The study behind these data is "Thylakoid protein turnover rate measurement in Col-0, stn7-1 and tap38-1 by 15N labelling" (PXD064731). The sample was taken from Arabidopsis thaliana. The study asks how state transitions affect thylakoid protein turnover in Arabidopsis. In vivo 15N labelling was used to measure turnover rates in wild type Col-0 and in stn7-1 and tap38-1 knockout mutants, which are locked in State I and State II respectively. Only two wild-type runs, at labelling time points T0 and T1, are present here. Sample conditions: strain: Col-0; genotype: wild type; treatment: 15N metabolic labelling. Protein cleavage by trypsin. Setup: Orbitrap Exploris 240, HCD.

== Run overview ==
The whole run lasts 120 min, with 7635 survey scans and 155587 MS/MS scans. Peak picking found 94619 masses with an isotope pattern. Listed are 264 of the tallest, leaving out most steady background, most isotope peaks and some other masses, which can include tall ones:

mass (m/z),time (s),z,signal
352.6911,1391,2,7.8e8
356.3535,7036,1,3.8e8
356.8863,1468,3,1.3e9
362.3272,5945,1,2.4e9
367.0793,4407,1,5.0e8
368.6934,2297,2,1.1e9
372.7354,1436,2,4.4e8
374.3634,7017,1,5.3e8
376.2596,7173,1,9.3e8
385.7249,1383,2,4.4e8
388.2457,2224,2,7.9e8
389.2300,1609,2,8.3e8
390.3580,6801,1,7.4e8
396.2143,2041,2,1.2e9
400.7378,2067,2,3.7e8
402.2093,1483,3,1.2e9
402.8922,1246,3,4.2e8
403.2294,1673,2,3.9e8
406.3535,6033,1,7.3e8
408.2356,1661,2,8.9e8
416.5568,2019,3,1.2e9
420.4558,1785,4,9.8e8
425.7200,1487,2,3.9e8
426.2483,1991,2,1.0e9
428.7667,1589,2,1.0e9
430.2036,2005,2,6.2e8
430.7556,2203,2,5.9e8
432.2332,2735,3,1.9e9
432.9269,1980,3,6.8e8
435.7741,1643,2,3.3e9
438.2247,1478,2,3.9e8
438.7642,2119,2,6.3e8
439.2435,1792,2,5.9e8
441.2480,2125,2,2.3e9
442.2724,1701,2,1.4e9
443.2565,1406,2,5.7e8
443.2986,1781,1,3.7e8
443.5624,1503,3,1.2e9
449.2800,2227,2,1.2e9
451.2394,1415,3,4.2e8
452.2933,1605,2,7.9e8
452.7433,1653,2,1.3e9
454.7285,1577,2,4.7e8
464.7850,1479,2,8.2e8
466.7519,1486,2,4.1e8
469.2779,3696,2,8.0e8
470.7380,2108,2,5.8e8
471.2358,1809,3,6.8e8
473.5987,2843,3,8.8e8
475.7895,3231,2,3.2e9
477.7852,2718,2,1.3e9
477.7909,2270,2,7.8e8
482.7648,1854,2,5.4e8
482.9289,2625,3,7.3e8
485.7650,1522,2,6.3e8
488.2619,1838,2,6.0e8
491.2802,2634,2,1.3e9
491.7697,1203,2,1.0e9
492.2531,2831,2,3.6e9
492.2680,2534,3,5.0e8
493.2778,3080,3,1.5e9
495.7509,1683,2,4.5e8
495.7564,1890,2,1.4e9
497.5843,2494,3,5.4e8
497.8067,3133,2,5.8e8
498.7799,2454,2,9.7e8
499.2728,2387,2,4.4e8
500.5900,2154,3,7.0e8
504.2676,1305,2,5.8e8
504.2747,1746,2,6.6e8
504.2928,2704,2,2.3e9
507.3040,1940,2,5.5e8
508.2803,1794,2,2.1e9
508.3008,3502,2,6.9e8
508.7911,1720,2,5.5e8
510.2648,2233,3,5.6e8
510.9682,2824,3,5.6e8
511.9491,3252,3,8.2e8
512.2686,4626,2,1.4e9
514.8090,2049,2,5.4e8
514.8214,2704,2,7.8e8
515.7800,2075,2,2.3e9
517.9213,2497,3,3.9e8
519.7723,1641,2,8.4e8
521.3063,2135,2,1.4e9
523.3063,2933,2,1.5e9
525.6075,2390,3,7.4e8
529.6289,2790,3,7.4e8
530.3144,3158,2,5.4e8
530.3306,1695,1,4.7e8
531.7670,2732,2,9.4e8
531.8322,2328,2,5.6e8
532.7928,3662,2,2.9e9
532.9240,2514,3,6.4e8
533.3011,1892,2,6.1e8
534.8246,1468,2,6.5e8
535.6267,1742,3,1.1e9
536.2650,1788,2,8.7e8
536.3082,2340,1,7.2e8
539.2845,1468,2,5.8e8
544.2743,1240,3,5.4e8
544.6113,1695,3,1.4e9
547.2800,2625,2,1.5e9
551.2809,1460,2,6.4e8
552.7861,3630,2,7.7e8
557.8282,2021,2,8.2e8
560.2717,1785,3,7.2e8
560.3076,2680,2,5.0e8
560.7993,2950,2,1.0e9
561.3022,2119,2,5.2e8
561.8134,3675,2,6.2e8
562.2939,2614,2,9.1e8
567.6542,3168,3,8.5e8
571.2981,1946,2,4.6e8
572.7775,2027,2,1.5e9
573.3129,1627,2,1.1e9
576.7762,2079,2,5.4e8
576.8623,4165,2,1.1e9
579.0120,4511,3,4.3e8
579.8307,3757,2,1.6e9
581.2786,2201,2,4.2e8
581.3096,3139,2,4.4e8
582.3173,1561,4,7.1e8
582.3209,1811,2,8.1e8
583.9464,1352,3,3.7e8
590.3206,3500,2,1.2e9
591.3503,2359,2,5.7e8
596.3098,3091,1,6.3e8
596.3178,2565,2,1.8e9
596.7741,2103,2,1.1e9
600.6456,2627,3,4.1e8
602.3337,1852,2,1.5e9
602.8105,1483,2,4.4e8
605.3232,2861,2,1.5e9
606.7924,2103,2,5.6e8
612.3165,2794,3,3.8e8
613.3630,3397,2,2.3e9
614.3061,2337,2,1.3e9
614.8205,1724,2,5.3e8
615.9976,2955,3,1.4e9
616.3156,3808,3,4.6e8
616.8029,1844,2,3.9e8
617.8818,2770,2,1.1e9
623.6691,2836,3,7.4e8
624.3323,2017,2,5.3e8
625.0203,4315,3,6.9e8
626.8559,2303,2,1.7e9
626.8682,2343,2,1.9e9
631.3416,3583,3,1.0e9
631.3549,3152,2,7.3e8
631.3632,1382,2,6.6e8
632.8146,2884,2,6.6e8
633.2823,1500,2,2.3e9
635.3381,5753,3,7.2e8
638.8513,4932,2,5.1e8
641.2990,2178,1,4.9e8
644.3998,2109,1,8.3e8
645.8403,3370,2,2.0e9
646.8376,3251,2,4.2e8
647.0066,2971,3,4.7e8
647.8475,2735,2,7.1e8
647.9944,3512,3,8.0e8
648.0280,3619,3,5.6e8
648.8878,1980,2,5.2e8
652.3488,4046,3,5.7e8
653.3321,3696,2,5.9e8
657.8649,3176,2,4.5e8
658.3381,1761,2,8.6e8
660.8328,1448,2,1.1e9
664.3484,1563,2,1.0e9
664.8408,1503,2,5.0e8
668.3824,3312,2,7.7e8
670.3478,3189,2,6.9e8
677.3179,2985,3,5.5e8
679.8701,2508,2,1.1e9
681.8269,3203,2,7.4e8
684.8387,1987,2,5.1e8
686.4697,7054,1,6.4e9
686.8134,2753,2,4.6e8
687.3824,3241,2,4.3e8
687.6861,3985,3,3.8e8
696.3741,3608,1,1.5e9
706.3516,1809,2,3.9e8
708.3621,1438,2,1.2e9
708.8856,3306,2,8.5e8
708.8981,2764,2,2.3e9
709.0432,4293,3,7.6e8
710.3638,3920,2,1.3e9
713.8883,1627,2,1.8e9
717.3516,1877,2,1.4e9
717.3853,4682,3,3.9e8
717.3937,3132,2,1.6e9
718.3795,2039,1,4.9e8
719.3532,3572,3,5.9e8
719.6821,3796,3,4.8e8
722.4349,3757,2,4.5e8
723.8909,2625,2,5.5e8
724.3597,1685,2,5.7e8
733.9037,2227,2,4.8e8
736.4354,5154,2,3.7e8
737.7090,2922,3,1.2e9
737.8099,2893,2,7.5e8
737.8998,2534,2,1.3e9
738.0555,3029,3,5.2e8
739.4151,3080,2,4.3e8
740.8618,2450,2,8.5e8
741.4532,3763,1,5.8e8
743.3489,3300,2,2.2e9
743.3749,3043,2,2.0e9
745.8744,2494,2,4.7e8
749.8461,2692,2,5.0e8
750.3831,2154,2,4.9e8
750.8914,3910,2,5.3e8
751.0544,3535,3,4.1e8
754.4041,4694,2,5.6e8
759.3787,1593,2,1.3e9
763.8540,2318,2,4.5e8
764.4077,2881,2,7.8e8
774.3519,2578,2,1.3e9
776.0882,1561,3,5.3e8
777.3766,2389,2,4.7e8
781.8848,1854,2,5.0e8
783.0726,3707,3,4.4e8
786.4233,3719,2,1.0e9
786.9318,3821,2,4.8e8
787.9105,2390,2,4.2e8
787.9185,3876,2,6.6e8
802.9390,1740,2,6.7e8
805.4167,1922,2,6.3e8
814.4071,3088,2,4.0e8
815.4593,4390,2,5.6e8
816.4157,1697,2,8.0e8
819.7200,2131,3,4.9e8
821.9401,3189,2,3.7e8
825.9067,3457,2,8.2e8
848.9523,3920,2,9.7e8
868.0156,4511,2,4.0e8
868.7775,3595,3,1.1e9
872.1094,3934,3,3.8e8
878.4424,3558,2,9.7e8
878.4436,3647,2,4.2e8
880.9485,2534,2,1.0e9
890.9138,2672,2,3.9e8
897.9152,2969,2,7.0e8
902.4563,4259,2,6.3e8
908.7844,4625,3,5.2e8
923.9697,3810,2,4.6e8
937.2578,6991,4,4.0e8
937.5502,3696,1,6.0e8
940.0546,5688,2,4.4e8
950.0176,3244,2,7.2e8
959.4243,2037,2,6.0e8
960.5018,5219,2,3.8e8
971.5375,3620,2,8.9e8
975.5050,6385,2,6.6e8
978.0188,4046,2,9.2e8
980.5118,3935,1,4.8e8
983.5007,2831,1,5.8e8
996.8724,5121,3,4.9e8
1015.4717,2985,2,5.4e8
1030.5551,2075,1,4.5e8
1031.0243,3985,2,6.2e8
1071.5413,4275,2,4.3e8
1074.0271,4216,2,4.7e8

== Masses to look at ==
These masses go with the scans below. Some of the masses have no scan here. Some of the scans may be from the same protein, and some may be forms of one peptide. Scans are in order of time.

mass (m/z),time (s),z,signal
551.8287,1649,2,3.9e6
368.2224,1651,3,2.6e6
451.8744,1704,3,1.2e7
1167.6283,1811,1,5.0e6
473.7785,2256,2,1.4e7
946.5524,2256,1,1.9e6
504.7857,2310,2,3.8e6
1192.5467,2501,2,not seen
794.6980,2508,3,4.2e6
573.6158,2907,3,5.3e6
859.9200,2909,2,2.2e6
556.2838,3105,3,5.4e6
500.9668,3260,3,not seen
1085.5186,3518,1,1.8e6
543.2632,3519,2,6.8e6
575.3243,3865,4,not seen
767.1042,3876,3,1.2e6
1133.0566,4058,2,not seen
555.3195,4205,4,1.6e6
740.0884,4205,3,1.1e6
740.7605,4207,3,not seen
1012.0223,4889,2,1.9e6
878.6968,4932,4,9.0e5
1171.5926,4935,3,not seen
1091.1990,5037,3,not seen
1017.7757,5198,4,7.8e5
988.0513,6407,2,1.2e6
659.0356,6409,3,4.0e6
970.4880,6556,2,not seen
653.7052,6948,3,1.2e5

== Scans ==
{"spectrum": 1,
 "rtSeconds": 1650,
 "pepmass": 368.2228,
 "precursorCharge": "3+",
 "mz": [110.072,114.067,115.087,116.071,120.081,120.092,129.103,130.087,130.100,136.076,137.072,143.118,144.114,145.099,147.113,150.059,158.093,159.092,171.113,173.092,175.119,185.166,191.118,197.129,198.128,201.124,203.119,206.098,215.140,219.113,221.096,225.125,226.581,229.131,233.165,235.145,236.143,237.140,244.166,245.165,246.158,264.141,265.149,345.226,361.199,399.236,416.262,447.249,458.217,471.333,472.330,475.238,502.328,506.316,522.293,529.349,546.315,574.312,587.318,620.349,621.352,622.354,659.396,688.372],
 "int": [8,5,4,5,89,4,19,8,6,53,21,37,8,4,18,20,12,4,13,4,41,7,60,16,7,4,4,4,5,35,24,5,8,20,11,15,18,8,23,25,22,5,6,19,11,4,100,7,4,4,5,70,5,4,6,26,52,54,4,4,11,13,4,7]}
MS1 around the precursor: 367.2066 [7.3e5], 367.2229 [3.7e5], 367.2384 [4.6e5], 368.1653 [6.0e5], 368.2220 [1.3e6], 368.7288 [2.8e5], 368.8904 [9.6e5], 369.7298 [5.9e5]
Peptide: RGFNVIAVAR
Probability: 99%
Other possibilities: nothing close
Marked peaks: y4 (416.262), immonium F (120.081), b4 (475.238), b5 (574.312), a5 (546.315), y1 (175.119), int. AV-CO (143.118), y5 (529.349), y2 (246.158), y2-NH3 (229.131), y3 (345.226), int. AV (171.113), y1-NH3 (158.093), b3 (361.199), a4 (447.249), b4-NH3 (458.217), y4-NH3 (399.236)

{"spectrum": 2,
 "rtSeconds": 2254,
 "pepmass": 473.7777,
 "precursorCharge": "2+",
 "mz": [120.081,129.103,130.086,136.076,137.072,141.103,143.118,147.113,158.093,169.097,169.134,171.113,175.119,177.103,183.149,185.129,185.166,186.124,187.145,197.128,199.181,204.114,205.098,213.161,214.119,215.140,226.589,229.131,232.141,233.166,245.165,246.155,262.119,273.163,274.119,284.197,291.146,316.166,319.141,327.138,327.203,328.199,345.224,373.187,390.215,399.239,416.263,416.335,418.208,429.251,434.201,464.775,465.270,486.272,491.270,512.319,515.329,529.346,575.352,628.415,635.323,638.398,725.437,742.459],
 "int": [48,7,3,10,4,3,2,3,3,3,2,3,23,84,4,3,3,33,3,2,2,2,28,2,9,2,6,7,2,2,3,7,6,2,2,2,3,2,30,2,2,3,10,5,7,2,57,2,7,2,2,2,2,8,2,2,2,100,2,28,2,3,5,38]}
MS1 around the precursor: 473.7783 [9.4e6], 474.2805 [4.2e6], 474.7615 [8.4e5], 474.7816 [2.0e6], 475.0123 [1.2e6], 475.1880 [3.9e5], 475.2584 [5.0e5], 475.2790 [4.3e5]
Compared with scan 1, the neutral mass is about 156.11 Da lighter. The peaks in common include scan 1's y1, y2, y3, y4 and y5. Shifted by that mass: scan 1's b3 to 205.098 (b2 here), b4 to 319.141 (b3 here), b5 to 418.208 (b4 here).
Peptide: GFNVIAVAR
Probability: 99%
Other possibilities: nothing close
Marked peaks: y5 (529.346), a2 (177.103), y4 (416.263), immonium F (120.081), y7 (742.459), int. NV-CO (186.124), b3 (319.141), y6 (628.415), b2 (205.098), y1 (175.119), y3 (345.224), int. NV (214.119), y2 (246.155), y2-NH3 (229.131), b4 (418.208), a4 (390.215), int. FN (262.119), y7-NH3 (725.437), y1-NH3 (158.093), a3 (291.146), int. VI-CO (185.166), y3-NH3 (328.199), int. AV (171.113), int. IA (185.129), int. AV-CO (143.118), int. VIA (284.197), int. VI (213.161), int. NVI (327.203), precursor-H2O 2+ (464.775), y4-NH3 (399.239), y5-NH3 (512.319)

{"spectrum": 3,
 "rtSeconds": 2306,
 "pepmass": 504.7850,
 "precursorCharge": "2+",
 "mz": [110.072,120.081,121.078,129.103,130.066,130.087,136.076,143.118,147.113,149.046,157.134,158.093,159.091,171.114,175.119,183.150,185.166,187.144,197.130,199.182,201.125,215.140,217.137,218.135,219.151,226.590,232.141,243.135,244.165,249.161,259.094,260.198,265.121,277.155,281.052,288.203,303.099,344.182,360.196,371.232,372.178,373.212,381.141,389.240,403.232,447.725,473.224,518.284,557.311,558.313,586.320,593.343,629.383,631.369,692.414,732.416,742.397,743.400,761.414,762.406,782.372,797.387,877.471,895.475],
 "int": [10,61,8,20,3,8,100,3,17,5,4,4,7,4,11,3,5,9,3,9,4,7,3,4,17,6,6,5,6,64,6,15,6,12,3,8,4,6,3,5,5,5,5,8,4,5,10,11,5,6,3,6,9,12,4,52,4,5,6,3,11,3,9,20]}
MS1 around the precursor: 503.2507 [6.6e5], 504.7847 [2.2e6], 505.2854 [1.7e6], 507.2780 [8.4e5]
Peptide: LYTLEELK
Probability: 99%
Other possibilities: nothing close
Marked peaks: immonium Y (136.076), a2 (249.161), y6 (732.416), y7 (895.475), y1-H2O (129.103), y1 (147.113), y2 (260.198), b2 (277.155), y5 (631.369), y4 (518.284), int. TLEE (473.224), y7-H2O (877.471), int. TL-CO (187.144), y1-NH3 (130.087), y3 (389.240), int. TL (215.140), int. TLE (344.182), int. YT (265.121), int. EE (259.094), int. LEE (372.178), int. LE (243.135), y3-H2O (371.232), b3-H2O (360.196), int. TL-H2O (197.130)

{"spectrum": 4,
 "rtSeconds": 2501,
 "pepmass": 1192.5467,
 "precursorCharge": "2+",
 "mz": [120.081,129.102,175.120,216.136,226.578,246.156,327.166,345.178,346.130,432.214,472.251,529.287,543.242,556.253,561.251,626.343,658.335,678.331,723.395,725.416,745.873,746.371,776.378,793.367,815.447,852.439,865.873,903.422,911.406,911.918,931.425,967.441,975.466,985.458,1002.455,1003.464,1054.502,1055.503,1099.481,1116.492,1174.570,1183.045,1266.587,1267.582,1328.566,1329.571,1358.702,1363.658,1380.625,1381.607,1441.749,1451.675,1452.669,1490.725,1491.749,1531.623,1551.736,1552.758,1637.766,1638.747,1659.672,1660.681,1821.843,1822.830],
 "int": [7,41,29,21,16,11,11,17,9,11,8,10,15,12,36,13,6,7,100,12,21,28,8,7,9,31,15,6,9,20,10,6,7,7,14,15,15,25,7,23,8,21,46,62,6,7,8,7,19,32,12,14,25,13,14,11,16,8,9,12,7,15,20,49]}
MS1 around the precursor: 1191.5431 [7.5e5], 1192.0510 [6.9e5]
Peptide: SKESEPSWANPDSDEPPPWAR at M+2
Probability: 98%
Other possibilities: nothing close
Marked peaks: y6 (723.395), y11 13C (1267.582), y11 (1266.587), b5 (561.251), y7 (852.439), y1 (175.120), y13 13C (1452.669), y9 13C (1055.503), b10 (1116.492), b2 (216.136), precursor-NH3 2+ (1183.045), y16 (1821.843), y12 (1380.625), b3 (345.178), b15 13C (1660.681), b5-H2O (543.242), b9 13C (1003.464), y9 (1054.502), b9 (1002.455), y13 (1451.675), y5 (626.343), int. PSWAN (556.253), y2 (246.156), b4 (432.214), b3-H2O (327.166), y4 (529.287), b8 (931.425), y16 2+ (911.406), y14 (1637.766), b10-NH3 (1099.481), b12 13C (1329.571), b15 (1659.672), a8 (903.422), b12 (1328.566)

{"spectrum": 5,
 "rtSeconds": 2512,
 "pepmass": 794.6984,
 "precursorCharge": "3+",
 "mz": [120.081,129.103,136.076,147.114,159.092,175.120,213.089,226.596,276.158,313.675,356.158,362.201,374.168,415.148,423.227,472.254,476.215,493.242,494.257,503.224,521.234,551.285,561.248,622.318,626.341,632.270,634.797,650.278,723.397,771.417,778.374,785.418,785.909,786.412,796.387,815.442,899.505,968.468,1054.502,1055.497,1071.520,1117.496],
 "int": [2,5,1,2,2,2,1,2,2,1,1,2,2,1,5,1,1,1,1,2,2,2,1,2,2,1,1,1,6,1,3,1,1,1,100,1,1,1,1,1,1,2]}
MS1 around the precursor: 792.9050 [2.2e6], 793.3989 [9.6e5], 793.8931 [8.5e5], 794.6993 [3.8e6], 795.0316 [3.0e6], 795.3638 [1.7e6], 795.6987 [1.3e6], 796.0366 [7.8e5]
Peptide: SKESEPSWANPDSDEPPPWAR
Probability: 90%
Other possibilities: nothing close
Marked peaks: y6 (723.397), y6 2+ (362.201), y1 (175.120), y5 (626.341), immonium W (159.092), y9 13C (1055.497), b5 (561.248), y5 2+ (313.675), y9 (1054.502)

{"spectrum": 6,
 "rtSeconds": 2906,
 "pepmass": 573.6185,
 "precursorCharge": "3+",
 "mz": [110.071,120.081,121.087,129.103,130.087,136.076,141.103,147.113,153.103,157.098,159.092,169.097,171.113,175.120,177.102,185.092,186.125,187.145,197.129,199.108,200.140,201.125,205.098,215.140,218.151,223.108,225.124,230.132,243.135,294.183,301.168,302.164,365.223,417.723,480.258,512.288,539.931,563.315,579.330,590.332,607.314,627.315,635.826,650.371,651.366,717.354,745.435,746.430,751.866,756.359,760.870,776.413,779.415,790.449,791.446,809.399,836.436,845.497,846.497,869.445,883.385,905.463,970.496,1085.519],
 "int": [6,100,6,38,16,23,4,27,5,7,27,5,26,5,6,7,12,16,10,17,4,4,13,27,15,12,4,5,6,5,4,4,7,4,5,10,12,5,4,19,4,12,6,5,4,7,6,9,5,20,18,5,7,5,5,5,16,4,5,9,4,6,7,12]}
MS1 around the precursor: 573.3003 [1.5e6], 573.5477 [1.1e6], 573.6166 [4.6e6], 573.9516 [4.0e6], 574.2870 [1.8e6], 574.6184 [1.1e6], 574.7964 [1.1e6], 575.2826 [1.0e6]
Peptide: TPSYGKDTLEDFFAK
Probability: 99%
Other possibilities: nothing close
Marked peaks: immonium F (120.081), y1-H2O (129.103), int. TL (215.140), y1 (147.113), a2 (171.113), immonium Y (136.076), y6 (756.359), y13 2+ (760.870), b2 (199.108), int. TL-CO (187.145), y1-NH3 (130.087), y2 (218.151), y14 3+ (539.931), int. GK (186.125), y5 (627.315), y9 (1085.519), int. TL-H2O (197.129), y4 (512.288), y7 (869.445), y8 (970.496), int. PS (185.092), y12 2+ (717.354), int. PS-CO (157.098), y3 (365.223), int. LE (243.135), y11 2+ (635.826), y14 2+ (809.399), y13-H2O 2+ (751.866), y10 2+ (607.314), y2-H2O (200.140), int. LE-H2O (225.124), y2-NH3 (201.125)

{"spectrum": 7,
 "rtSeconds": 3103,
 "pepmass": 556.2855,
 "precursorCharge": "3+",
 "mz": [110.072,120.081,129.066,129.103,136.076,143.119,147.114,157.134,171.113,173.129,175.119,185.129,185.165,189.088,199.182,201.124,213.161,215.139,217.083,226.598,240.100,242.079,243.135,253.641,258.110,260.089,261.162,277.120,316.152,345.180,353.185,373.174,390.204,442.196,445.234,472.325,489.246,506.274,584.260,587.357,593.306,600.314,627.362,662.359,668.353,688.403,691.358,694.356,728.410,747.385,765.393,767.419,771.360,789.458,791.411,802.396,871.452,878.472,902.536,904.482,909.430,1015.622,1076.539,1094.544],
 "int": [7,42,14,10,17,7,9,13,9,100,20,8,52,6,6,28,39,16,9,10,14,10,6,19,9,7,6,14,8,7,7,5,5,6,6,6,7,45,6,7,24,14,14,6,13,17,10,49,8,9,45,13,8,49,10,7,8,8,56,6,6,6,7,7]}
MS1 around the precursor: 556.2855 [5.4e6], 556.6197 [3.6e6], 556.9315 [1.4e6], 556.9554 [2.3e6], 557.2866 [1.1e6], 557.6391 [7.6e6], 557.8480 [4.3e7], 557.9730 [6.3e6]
Peptide: SLDSGISEIATSPSFR
Probability: 99%
Other possibilities: nothing close
Marked peaks: a2 (173.129), y6 (694.356), y7 (765.393), y4 (506.274), immonium F (120.081), b2 (201.124), y5 (593.306), y1 (175.119), y4 2+ (253.641), int. EI-CO (215.139), int. IA-CO (157.134), int. DSG-H2O (242.079), int. GI (171.113), y7-H2O (747.385), int. SE (217.083), b3 (316.152), y8 (878.472), int. IA (185.129), b8-H2O (771.360), int. SGIS (345.180), int. GI-CO (143.119), y10 (1094.544), y10-H2O (1076.539), y4-NH3 (489.246), int. DSG (260.089), b5-H2O (442.196), int. TS (189.088), int. EI (243.135), int. LDSG (373.174)

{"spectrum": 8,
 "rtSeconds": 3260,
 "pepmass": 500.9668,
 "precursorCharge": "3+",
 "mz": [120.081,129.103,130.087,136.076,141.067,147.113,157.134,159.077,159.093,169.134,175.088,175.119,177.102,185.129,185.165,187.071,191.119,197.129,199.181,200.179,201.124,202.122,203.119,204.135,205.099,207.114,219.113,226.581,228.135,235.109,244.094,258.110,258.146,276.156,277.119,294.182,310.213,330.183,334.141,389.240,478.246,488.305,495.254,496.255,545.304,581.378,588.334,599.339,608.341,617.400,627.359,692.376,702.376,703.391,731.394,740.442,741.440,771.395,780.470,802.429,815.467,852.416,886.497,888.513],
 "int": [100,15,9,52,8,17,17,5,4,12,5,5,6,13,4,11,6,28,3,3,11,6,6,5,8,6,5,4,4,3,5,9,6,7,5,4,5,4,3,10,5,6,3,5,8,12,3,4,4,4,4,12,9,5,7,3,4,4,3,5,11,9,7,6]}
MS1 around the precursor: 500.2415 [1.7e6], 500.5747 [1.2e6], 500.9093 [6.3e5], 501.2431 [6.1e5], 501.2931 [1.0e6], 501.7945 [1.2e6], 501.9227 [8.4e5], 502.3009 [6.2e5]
Peptide: KLVYLYLINYAK
Probability: 90%
Other possibilities: nothing close
Marked peaks: immonium Y (136.076), y1 (147.113), y1-H2O (129.103), y2-NH3 (201.124), y1-NH3 (130.087), b5 (617.400), y5 (608.341), y4 (495.254), b6 (780.470)

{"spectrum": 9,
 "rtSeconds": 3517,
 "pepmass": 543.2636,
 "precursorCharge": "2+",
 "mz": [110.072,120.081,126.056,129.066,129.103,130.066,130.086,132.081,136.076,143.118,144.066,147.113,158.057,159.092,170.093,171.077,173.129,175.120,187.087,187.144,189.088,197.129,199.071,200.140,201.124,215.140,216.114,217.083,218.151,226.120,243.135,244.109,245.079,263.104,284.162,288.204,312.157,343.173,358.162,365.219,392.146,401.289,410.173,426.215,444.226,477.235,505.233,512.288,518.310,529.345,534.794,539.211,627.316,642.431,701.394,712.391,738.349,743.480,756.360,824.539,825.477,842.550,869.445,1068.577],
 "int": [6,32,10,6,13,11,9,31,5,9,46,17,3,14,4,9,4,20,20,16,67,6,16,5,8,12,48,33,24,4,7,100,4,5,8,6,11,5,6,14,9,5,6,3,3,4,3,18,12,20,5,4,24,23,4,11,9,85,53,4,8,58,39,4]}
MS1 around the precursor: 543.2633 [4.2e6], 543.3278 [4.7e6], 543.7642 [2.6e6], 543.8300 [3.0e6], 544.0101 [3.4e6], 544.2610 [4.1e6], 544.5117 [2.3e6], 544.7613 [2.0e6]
Against scan 6, this peptide measures about 633.32 Da lighter. Shared peaks include scan 6's y1, y2, y3, y4, y5, y6 and y7.
Peptide: DTLEDFFAK
Probability: 99%
Other possibilities: nothing close
Marked peaks: a2 (189.088), y6 (756.360), y7 (869.445), b2 (217.083), immonium F (120.081), y5 (627.316), y2 (218.151), y4 (512.288), y1 (147.113), b2-H2O (199.071), y3 (365.219), y1-H2O (129.103), b3-H2O (312.157), y6-H2O (738.349), y1-NH3 (130.086), int. EDF (392.146), y2-NH3 (201.124), int. DFF (410.173), int. LED (358.162), y2-H2O (200.140), y8-NH3 2+ (477.235), int. LEDF (505.233), y7-H2O 2+ (426.215)
Likely co-fragmented peptide: GWVTLQLIR, charge 2, m/z 543.33; its peaks: y1 (175.120), b2 (244.109), y2 (288.204), y3 (401.289), b4 (444.226), y4 (529.345), y5 (642.431), y6 (743.480), y7 (842.550)

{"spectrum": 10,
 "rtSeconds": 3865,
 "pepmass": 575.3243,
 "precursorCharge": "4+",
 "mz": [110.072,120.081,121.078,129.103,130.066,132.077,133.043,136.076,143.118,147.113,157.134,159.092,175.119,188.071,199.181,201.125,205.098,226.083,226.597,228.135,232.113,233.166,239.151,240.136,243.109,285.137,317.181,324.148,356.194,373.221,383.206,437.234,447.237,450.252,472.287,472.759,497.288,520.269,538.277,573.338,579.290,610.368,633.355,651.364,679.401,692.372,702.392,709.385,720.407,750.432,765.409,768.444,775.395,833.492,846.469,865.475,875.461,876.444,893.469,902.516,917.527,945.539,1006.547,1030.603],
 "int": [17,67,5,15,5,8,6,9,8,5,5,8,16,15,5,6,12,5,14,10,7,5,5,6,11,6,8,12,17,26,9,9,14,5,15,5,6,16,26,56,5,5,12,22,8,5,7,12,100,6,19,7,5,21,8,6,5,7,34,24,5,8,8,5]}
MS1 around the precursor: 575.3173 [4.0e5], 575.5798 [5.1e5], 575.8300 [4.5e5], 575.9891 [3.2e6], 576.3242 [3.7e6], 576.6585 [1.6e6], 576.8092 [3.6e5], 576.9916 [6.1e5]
Peptide: HFVLLSAIC(cam)VQKPLLEFQR
Probability: 99%
Other possibilities: nothing close
Marked peaks: immonium F (120.081), y7 (902.516), immonium H (110.072), y1 (175.119), y11 2+ (709.385), b6-H2O (679.401), b7 (768.444), b7-H2O (750.432), immonium C(cam) (133.043), b2 (285.137), b4 (497.288), y5 (692.372), y4 (579.290), b5 (610.368), y8 (1030.603), y3 (450.252)
Likely co-fragmented peptide: HWITINQLFTVPTR, charge 3, m/z 575.99; its peaks: b2 (324.148), y3 (373.221), b3 (437.234), y4 (472.287), b4 (538.277), y5 (573.338), b5 (651.364), y6 (720.407), b6 (765.409), y7 (833.492), b7 (893.469), b8 (1006.547)

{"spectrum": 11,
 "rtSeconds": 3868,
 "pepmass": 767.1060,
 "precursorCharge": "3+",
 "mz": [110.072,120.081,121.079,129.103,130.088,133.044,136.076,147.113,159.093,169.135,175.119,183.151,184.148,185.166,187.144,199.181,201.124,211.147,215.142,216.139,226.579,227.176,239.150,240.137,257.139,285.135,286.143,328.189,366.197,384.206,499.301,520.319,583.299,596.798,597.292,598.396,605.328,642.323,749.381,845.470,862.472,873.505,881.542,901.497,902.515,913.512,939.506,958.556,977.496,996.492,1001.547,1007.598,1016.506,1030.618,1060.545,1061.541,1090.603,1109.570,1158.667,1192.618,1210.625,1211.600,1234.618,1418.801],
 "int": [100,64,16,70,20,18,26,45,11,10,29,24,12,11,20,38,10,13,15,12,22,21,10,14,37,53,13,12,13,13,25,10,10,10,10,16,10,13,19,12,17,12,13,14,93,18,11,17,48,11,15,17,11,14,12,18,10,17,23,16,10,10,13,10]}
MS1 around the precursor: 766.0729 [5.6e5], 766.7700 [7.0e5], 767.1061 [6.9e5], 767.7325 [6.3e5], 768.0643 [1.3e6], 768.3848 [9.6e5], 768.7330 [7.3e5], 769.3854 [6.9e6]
Peptide: HFVLLSAIC(cam)VQKPLLEFQR at M+1
Probability: 80%
Other possibilities: nothing close
Marked peaks: immonium H (110.072), y7 (902.515), immonium F (120.081), b2 (285.135), a2 (257.139), y1 (175.119), y9 (1158.667), immonium C(cam) (133.044), y17 2+ (1007.598), y15 2+ (901.497), y8 (1030.618), b3-H2O (366.197), b8 (881.542), b3 (384.206)

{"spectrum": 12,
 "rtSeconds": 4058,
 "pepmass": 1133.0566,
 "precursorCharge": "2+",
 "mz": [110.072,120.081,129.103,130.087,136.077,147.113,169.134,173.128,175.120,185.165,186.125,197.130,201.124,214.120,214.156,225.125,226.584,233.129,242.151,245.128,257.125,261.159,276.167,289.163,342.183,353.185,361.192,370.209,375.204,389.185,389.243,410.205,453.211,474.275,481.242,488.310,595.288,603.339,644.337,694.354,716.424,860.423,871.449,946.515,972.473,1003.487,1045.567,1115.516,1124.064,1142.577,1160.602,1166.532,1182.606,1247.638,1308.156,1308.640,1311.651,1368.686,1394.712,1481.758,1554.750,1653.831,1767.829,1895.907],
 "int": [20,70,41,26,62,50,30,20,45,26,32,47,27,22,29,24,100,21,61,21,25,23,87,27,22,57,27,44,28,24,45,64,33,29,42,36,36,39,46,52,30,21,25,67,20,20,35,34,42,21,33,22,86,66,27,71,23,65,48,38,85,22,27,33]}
Peptide: QLQGANVC(cam)FSDVTELDVLEK
Probability: 99%
Other possibilities: nothing close
Marked peaks: y13 (1554.750), immonium F (120.081), y8 (946.515), y11 (1247.638), b4-NH3 (410.205), b2 (242.151), b3-NH3 (353.185), b7-NH3 (694.354), y1 (147.113), y12 (1394.712), y3 (389.243), b3 (370.209), b5-NH3 (481.242), precursor-H2O 2+ (1124.064), y1-H2O (129.103), y5 (603.339), b6-NH3 (595.288), y4 (488.310), y9 (1045.567), y10 (1160.602), y17 (1895.907), int. NV-CO (186.125), y6 (716.424), a2 (214.156), int. VT (201.124), y15 (1767.829), y1-NH3 (130.087), int. QGA (257.125), b2-NH3 (225.125), y14 (1653.831), int. NV (214.120), y10-H2O (1142.577), y18-H2O 2+ (1003.487), int. VT-CO (173.128)

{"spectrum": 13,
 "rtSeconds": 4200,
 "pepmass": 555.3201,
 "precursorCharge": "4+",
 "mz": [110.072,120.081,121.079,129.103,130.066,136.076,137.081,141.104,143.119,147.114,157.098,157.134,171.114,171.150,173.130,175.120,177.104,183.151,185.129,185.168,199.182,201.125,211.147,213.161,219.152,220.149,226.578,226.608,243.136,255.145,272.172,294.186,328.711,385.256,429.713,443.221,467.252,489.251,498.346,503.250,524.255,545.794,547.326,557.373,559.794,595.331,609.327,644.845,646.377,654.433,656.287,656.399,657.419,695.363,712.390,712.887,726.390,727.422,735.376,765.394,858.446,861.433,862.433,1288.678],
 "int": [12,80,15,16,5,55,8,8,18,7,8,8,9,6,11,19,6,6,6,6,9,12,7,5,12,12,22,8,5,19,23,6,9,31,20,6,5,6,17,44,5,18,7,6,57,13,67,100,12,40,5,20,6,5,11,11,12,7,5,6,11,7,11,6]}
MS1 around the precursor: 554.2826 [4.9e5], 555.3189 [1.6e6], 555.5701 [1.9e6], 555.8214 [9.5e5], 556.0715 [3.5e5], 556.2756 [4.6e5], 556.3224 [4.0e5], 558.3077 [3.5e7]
Peptide: VVQHEAGHFLVAYLVGILPR
Probability: 99%
Other possibilities: nothing close
Marked peaks: b12 2+ (644.845), immonium F (120.081), b11 2+ (609.327), b10 2+ (559.794), immonium Y (136.076), b9 2+ (503.250), y6 (654.433), y3 (385.256), y2 (272.172), b8 2+ (429.713), y1 (175.120), y2-NH3 (255.145), int. VA-CO (143.119), y4 (498.346), int. VG-CO (129.103), immonium H (110.072), int. VA (171.114), int. VG (157.098), immonium Y 13C (137.081), a2 (171.150), b12 (1288.678), int. LV (213.161)

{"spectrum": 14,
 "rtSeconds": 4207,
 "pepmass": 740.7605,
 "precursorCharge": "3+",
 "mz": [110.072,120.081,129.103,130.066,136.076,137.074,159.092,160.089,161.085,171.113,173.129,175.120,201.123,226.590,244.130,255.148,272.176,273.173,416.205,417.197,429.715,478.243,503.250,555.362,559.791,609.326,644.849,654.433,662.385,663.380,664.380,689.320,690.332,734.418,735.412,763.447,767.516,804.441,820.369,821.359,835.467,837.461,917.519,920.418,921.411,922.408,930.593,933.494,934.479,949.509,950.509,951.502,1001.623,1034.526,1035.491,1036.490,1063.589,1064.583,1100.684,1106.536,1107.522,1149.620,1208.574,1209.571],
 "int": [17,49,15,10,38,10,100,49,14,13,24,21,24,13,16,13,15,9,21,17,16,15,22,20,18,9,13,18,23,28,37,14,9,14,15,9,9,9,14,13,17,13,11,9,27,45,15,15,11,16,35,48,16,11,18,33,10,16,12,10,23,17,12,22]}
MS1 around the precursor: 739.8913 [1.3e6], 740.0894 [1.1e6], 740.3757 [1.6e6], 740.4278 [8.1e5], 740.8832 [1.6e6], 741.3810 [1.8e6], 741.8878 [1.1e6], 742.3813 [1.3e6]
Peptide: VVQHEAGHFLVAYLVGILPR at M+2
Probability: 99%
Other possibilities: nothing close
Marked peaks: immonium F (120.081), immonium Y (136.076), b9 2+ (503.250), y1 (175.120), y5 (555.362), b10 2+ (559.791), y6 (654.433), immonium H (110.072), y9 (1001.623), b8 2+ (429.715), y2 (272.176), y8 (930.593), precursor-NH3 3+ (734.418), b12 2+ (644.849), y2-NH3 (255.148), y10 (1100.684), b17 2+ (917.519), y7 (767.516), b11 2+ (609.326)

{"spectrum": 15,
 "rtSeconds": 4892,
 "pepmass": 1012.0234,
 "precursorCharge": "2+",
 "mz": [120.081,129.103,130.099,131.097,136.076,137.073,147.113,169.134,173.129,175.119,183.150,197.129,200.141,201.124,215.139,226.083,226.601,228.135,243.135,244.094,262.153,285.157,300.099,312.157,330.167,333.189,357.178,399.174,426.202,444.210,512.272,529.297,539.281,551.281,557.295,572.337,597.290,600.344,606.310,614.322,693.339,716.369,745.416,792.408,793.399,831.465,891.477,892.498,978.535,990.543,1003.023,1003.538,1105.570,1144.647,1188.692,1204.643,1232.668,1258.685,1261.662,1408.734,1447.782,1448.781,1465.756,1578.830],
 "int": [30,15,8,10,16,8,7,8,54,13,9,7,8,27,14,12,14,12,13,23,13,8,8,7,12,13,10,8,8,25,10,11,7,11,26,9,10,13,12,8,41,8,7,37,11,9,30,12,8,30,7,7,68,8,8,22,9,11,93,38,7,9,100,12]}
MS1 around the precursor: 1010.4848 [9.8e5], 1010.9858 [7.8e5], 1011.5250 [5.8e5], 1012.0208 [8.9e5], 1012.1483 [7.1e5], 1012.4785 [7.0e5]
Peptide: SIENLGFGVDVVVSC(cam)LASR at M+1
Probability: 99%
Other possibilities: nothing close
Marked peaks: y14 (1465.756), y12 (1261.662), y10 (1105.570), a2 (173.129), y6 (693.339), y13 (1408.734), y7 (792.408), y9 (990.543), y8 (891.477), immonium F (120.081), b2 (201.124), b5 (557.295), b4 (444.210), int. EN (244.094), y11 (1204.643), int. IE-CO (215.139), y3 (333.189), int. IE (243.135), y2 (262.153), y1 (175.119), b3 (330.167), y15 (1578.830), int. EN-H2O (226.083), int. NL (228.135), y5 (606.310), a5 (529.297), int. IEN (357.178), b6-NH3 (597.290), b4-H2O (426.202), b6 (614.322), int. NL-CO (200.141), int. NLG (285.157), precursor-NH3 2+ (1003.023), b3-H2O (312.157), b5-H2O (539.281)

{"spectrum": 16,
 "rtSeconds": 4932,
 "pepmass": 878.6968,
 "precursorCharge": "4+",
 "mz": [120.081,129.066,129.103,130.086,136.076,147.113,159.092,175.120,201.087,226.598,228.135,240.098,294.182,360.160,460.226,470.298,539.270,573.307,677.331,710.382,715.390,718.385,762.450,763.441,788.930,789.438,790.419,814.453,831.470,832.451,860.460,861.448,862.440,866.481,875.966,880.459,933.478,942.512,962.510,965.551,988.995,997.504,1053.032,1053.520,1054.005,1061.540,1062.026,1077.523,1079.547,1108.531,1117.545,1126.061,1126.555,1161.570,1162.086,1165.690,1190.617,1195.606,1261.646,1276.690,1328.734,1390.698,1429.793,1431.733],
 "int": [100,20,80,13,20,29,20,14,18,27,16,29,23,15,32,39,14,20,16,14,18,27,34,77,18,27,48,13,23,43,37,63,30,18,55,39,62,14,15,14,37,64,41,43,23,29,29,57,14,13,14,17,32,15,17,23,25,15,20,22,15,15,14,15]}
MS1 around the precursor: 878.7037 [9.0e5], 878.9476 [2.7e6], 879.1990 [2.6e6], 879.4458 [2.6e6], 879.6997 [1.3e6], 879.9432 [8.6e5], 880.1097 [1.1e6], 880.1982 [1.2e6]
Peptide: LKFEAELMDLAEQQDSSFTYSIVRPTAFFK
Probability: 99%
Other possibilities: nothing close
Marked peaks: immonium F (120.081), y1-H2O (129.103), y17 2+ (997.504), y16 2+ (933.478), b9 (1077.523), y15 2+ (875.966), y14 2+ (832.451), y18-NH3 2+ (1053.032), y17-NH3 2+ (988.995), y19 2+ 13C (1126.555), y1 (147.113), y18 2+ (1061.540), y13 2+ 13C (789.438), b6 (718.385), b10 (1190.617), y2 (294.182), y10 (1165.690), b7 (831.470), b11 (1261.646), immonium Y (136.076), y12 2+ (715.390), int. EA (201.087), y7 (866.481), y13 2+ (788.930), y19 2+ (1126.061), b8 (962.510), y20 2+ (1161.570), y11 (1328.734), b12 (1390.698), int. LMD (360.160), y6 (710.382), y12 (1429.793), y8 (965.551), b9 2+ (539.270), y19-NH3 2+ (1117.545), y1-NH3 (130.086)

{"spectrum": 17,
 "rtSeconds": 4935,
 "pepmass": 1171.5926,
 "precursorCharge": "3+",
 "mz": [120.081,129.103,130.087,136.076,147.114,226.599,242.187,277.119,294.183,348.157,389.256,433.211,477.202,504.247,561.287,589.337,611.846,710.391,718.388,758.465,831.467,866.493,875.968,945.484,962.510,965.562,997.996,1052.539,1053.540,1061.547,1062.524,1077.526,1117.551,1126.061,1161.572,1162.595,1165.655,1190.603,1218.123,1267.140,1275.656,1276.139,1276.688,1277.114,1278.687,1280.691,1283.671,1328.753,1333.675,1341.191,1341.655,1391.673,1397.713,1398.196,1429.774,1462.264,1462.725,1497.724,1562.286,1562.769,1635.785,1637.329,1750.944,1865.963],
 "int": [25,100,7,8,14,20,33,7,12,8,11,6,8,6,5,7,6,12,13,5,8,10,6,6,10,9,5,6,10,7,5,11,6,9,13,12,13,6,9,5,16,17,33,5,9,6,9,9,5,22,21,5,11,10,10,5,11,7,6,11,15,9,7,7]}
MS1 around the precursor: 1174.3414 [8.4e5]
Peptide: LKFEAELMDLAEQQDSSFTYSIVRPTAFFK at M+1
Probability: 99%
Other possibilities: nothing close
Marked peaks: y1-H2O (129.103), b2 (242.187), immonium F (120.081), y22 2+ (1275.656), y28 2+ (1635.785), y1 (147.114), y10 (1165.655), y20 2+ (1161.572), b6 (718.388), y2 (294.183), y6 (710.391), y24 2+ (1397.713), b9 (1077.526), b3 (389.256), y7 (866.493), b8 (962.510), y12 (1429.774), y8 (965.562), y11 (1328.753), y19 2+ (1126.061), y21 2+ (1218.123), b7 (831.467), int. FEAE (477.202), immonium Y (136.076), int. FEA (348.157), int. FE (277.119), y26 2+ (1497.724), y1-NH3 (130.087), b5 (589.337), y15 (1750.944), y18 2+ (1061.547), y16 (1865.963), b10 (1190.603), y15 2+ (875.968), y18-H2O 2+ (1052.539), y19-NH3 2+ (1117.551), b8-NH3 (945.484), y27 2+ (1562.286), y22-NH3 2+ (1267.140)

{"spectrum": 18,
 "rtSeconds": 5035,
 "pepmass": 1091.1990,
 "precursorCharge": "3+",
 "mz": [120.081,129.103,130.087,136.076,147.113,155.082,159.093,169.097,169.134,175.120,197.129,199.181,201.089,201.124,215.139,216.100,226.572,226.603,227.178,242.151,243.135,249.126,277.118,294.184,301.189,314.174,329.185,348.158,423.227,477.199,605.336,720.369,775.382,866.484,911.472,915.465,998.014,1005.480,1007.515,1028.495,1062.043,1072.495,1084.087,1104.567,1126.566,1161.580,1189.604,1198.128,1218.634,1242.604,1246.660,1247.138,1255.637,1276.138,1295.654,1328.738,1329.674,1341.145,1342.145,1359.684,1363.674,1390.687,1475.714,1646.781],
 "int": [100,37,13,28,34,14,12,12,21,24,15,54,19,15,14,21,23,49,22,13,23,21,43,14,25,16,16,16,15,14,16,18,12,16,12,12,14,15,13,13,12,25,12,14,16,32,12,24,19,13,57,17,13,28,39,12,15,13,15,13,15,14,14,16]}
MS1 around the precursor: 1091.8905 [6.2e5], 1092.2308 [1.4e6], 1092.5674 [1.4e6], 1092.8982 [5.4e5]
Peptide: FEAELMDLAEQQ(deam)DSSFTYSIVRPTAFFK
Probability: 40%
Other possibilities: FEAELMDLAEQ(deam)QDSSFTYSIVRPTAFFK, probability 20%; FEAELMDLAEQQDSSFTYSIVRPTAFFK at M+1, probability 20%
Marked peaks, taking the likeliest candidate: immonium F (120.081), b2 (277.118), y1-H2O (129.103), y1 (147.113), y22 2+ (1276.138), immonium Y (136.076), a2 (249.126), y21 2+ (1218.634), y7 (866.484), y19 2+ (1126.566), b3 (348.158), int. AEL (314.174), y2 (294.184), y17 2+ (998.014), b4 (477.199), y1-NH3 (130.087), y11 (1328.738), y18 2+ (1062.043)

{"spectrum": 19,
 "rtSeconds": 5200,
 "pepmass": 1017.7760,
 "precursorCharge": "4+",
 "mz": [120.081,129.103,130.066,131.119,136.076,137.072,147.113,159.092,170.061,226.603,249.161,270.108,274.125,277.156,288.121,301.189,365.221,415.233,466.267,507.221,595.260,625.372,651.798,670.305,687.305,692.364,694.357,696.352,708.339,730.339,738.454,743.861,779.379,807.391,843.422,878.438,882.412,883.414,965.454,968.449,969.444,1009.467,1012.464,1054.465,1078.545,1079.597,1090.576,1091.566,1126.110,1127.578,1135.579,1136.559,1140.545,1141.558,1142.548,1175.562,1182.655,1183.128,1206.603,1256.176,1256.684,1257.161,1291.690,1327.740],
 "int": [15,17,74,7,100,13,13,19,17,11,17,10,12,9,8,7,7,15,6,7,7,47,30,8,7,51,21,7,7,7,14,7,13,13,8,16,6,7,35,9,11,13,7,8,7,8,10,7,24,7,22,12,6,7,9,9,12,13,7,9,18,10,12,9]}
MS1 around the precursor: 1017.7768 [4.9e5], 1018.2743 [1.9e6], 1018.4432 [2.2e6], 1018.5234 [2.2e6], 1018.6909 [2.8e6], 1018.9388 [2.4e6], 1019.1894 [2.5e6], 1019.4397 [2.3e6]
Peptide: LC(cam)AC(cam)KPISEQDLAAFIADC(cam)VLEENKINQVLPIGGPGK
Probability: 90%
Other possibilities: nothing close
Marked peaks: y7 (625.372), b11 2+ (651.798), y21 2+ (1126.110), y23 2+ 13C (1256.684), y1-H2O (129.103), immonium F (120.081), y5 (415.233), y8 (738.454), y1 (147.113), b14 2+ (779.379), y22 2+ (1182.655), y24 2+ (1291.690), b2 (274.125), y20 2+ (1090.576), y23 2+ (1256.176), int. PISEQD (670.305), b7 (843.422), b12 2+ (708.339), b13 2+ (743.861), y3 (301.189), b6 (730.339)

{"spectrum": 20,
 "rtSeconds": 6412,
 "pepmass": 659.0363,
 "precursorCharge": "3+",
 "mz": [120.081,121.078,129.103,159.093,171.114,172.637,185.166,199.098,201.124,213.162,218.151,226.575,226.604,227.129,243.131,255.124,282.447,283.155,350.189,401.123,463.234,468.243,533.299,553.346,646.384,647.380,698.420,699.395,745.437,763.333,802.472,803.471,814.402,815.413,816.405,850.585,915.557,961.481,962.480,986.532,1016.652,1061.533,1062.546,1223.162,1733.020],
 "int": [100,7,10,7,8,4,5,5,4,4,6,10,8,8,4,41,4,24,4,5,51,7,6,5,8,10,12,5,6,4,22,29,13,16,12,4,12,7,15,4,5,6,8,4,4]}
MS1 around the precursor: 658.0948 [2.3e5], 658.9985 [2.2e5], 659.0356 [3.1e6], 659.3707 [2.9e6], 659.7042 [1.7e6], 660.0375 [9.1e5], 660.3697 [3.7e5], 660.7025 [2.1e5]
Peptide: VPIEIM(ox)DFVIGVLDSIAK
Probability: 90%
Other possibilities: nothing close
Marked peaks: immonium F (120.081), y8 (802.472), b7 (814.402), y9 (915.557), y1-H2O (129.103), y6 (646.384), b8 (961.481), y5 (533.299), y2 (218.151), y7 (745.437), y2-NH3 (201.124)

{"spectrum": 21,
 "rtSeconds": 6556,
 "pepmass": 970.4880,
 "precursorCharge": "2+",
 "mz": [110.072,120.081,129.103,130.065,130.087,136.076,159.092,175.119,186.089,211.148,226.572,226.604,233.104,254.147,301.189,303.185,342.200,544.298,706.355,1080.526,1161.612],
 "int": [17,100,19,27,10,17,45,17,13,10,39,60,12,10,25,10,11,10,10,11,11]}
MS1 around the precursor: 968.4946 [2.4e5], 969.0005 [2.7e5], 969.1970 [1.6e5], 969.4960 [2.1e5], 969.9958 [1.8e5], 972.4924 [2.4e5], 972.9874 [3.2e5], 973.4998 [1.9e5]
Peptide: not identified

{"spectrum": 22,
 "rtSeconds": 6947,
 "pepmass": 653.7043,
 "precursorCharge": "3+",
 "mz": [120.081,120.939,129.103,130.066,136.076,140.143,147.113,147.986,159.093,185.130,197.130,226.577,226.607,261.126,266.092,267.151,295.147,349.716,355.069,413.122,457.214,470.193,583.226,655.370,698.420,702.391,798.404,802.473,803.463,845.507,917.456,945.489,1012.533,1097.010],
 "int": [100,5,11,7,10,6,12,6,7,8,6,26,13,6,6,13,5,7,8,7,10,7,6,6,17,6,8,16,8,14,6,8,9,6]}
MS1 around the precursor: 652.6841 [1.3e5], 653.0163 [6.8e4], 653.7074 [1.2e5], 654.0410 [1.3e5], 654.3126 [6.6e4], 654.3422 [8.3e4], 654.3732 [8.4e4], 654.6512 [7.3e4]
Compared with scan 20, this peptide measures about 16.00 Da lighter. The peaks in common include scan 20's y8. Shifted by that mass: scan 20's b7 to 798.404, b8 to 945.489.
Peptide: VPIEIMDFVIGVLDSIAK
Probability: 90%
Other possibilities: nothing close
Marked peaks: immonium F (120.081), y8 (802.473), y5 2+ (267.151), y1 (147.113), y1-H2O (129.103), b8 (945.489), int. IA (185.130), b7 (798.404), b2 (197.130)

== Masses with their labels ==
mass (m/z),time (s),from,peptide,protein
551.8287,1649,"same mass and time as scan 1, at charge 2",RGFNVIAVAR,DVR
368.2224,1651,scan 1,RGFNVIAVAR,DVR
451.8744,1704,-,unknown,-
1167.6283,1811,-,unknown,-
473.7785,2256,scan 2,GFNVIAVAR,DVR
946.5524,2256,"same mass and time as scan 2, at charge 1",GFNVIAVAR,DVR
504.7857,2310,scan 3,LYTLEELK,Stress regulated protein (A0A654G515)
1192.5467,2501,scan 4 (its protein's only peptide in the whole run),SKESEPSWANPDSDEPPPWAR at M+2,Transmembrane protein (A0A5S9XJV4) (rests on one peptide)
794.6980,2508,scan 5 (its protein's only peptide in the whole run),SKESEPSWANPDSDEPPPWAR,Transmembrane protein (A0A5S9XJV4) (rests on one peptide)
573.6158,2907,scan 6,TPSYGKDTLEDFFAK,DVR
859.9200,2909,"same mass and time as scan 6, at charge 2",TPSYGKDTLEDFFAK,DVR
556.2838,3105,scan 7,SLDSGISEIATSPSFR,DVR
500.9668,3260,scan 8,KLVYLYLINYAK,BETAB-AD (or a close relative)
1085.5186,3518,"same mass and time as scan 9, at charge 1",DTLEDFFAK,DVR
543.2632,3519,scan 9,DTLEDFFAK,DVR
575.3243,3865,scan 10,HFVLLSAIC(cam)VQKPLLEFQR,DVR
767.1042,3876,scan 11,HFVLLSAIC(cam)VQKPLLEFQR at M+1 (uncertain),"DVR, if the peptide is right"
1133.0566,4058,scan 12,QLQGANVC(cam)FSDVTELDVLEK,DVR
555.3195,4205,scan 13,VVQHEAGHFLVAYLVGILPR,Stress regulated protein (A0A654G515)
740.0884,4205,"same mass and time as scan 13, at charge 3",VVQHEAGHFLVAYLVGILPR,Stress regulated protein (A0A654G515)
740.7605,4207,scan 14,VVQHEAGHFLVAYLVGILPR at M+2,Stress regulated protein (A0A654G515)
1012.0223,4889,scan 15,SIENLGFGVDVVVSC(cam)LASR at M+1,DVR
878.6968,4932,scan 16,LKFEAELMDLAEQQDSSFTYSIVRPTAFFK,DVR
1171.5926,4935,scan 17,LKFEAELMDLAEQQDSSFTYSIVRPTAFFK at M+1,DVR
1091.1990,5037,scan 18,FEAELMDLAEQQ(deam)DSSFTYSIVRPTAFFK (modification uncertain),DVR
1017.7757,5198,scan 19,LC(cam)AC(cam)KPISEQDLAAFIADC(cam)VLEENKINQVLPIGGPGK,DVR
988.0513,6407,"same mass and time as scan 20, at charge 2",VPIEIM(ox)DFVIGVLDSIAK,DVR
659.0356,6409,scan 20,VPIEIM(ox)DFVIGVLDSIAK,DVR
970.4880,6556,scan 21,unknown,-
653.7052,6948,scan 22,VPIEIMDFVIGVLDSIAK,DVR

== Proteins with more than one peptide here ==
- Scans 1, 2, 6, 7, 9, 10, 12, 15, 16, 17, 18, 19, 20 and 22: 12 peptides of Divinyl chlorophyllide a 8-vinyl-reductase, chloroplastic (DVR, Q1H537). These scans cover residues 62-77, 106-115, 132-170, 199-217, 220-249, 272-308, 332-349 and 387-401 of its 417 residues. Scan 11 may belong here too.
- Scans 3, 13 and 14: 2 peptides of Stress regulated protein (AN1_LOCUS23458, A0A654G515). These scans cover residues 88-95 and 183-202 of its 341 residues.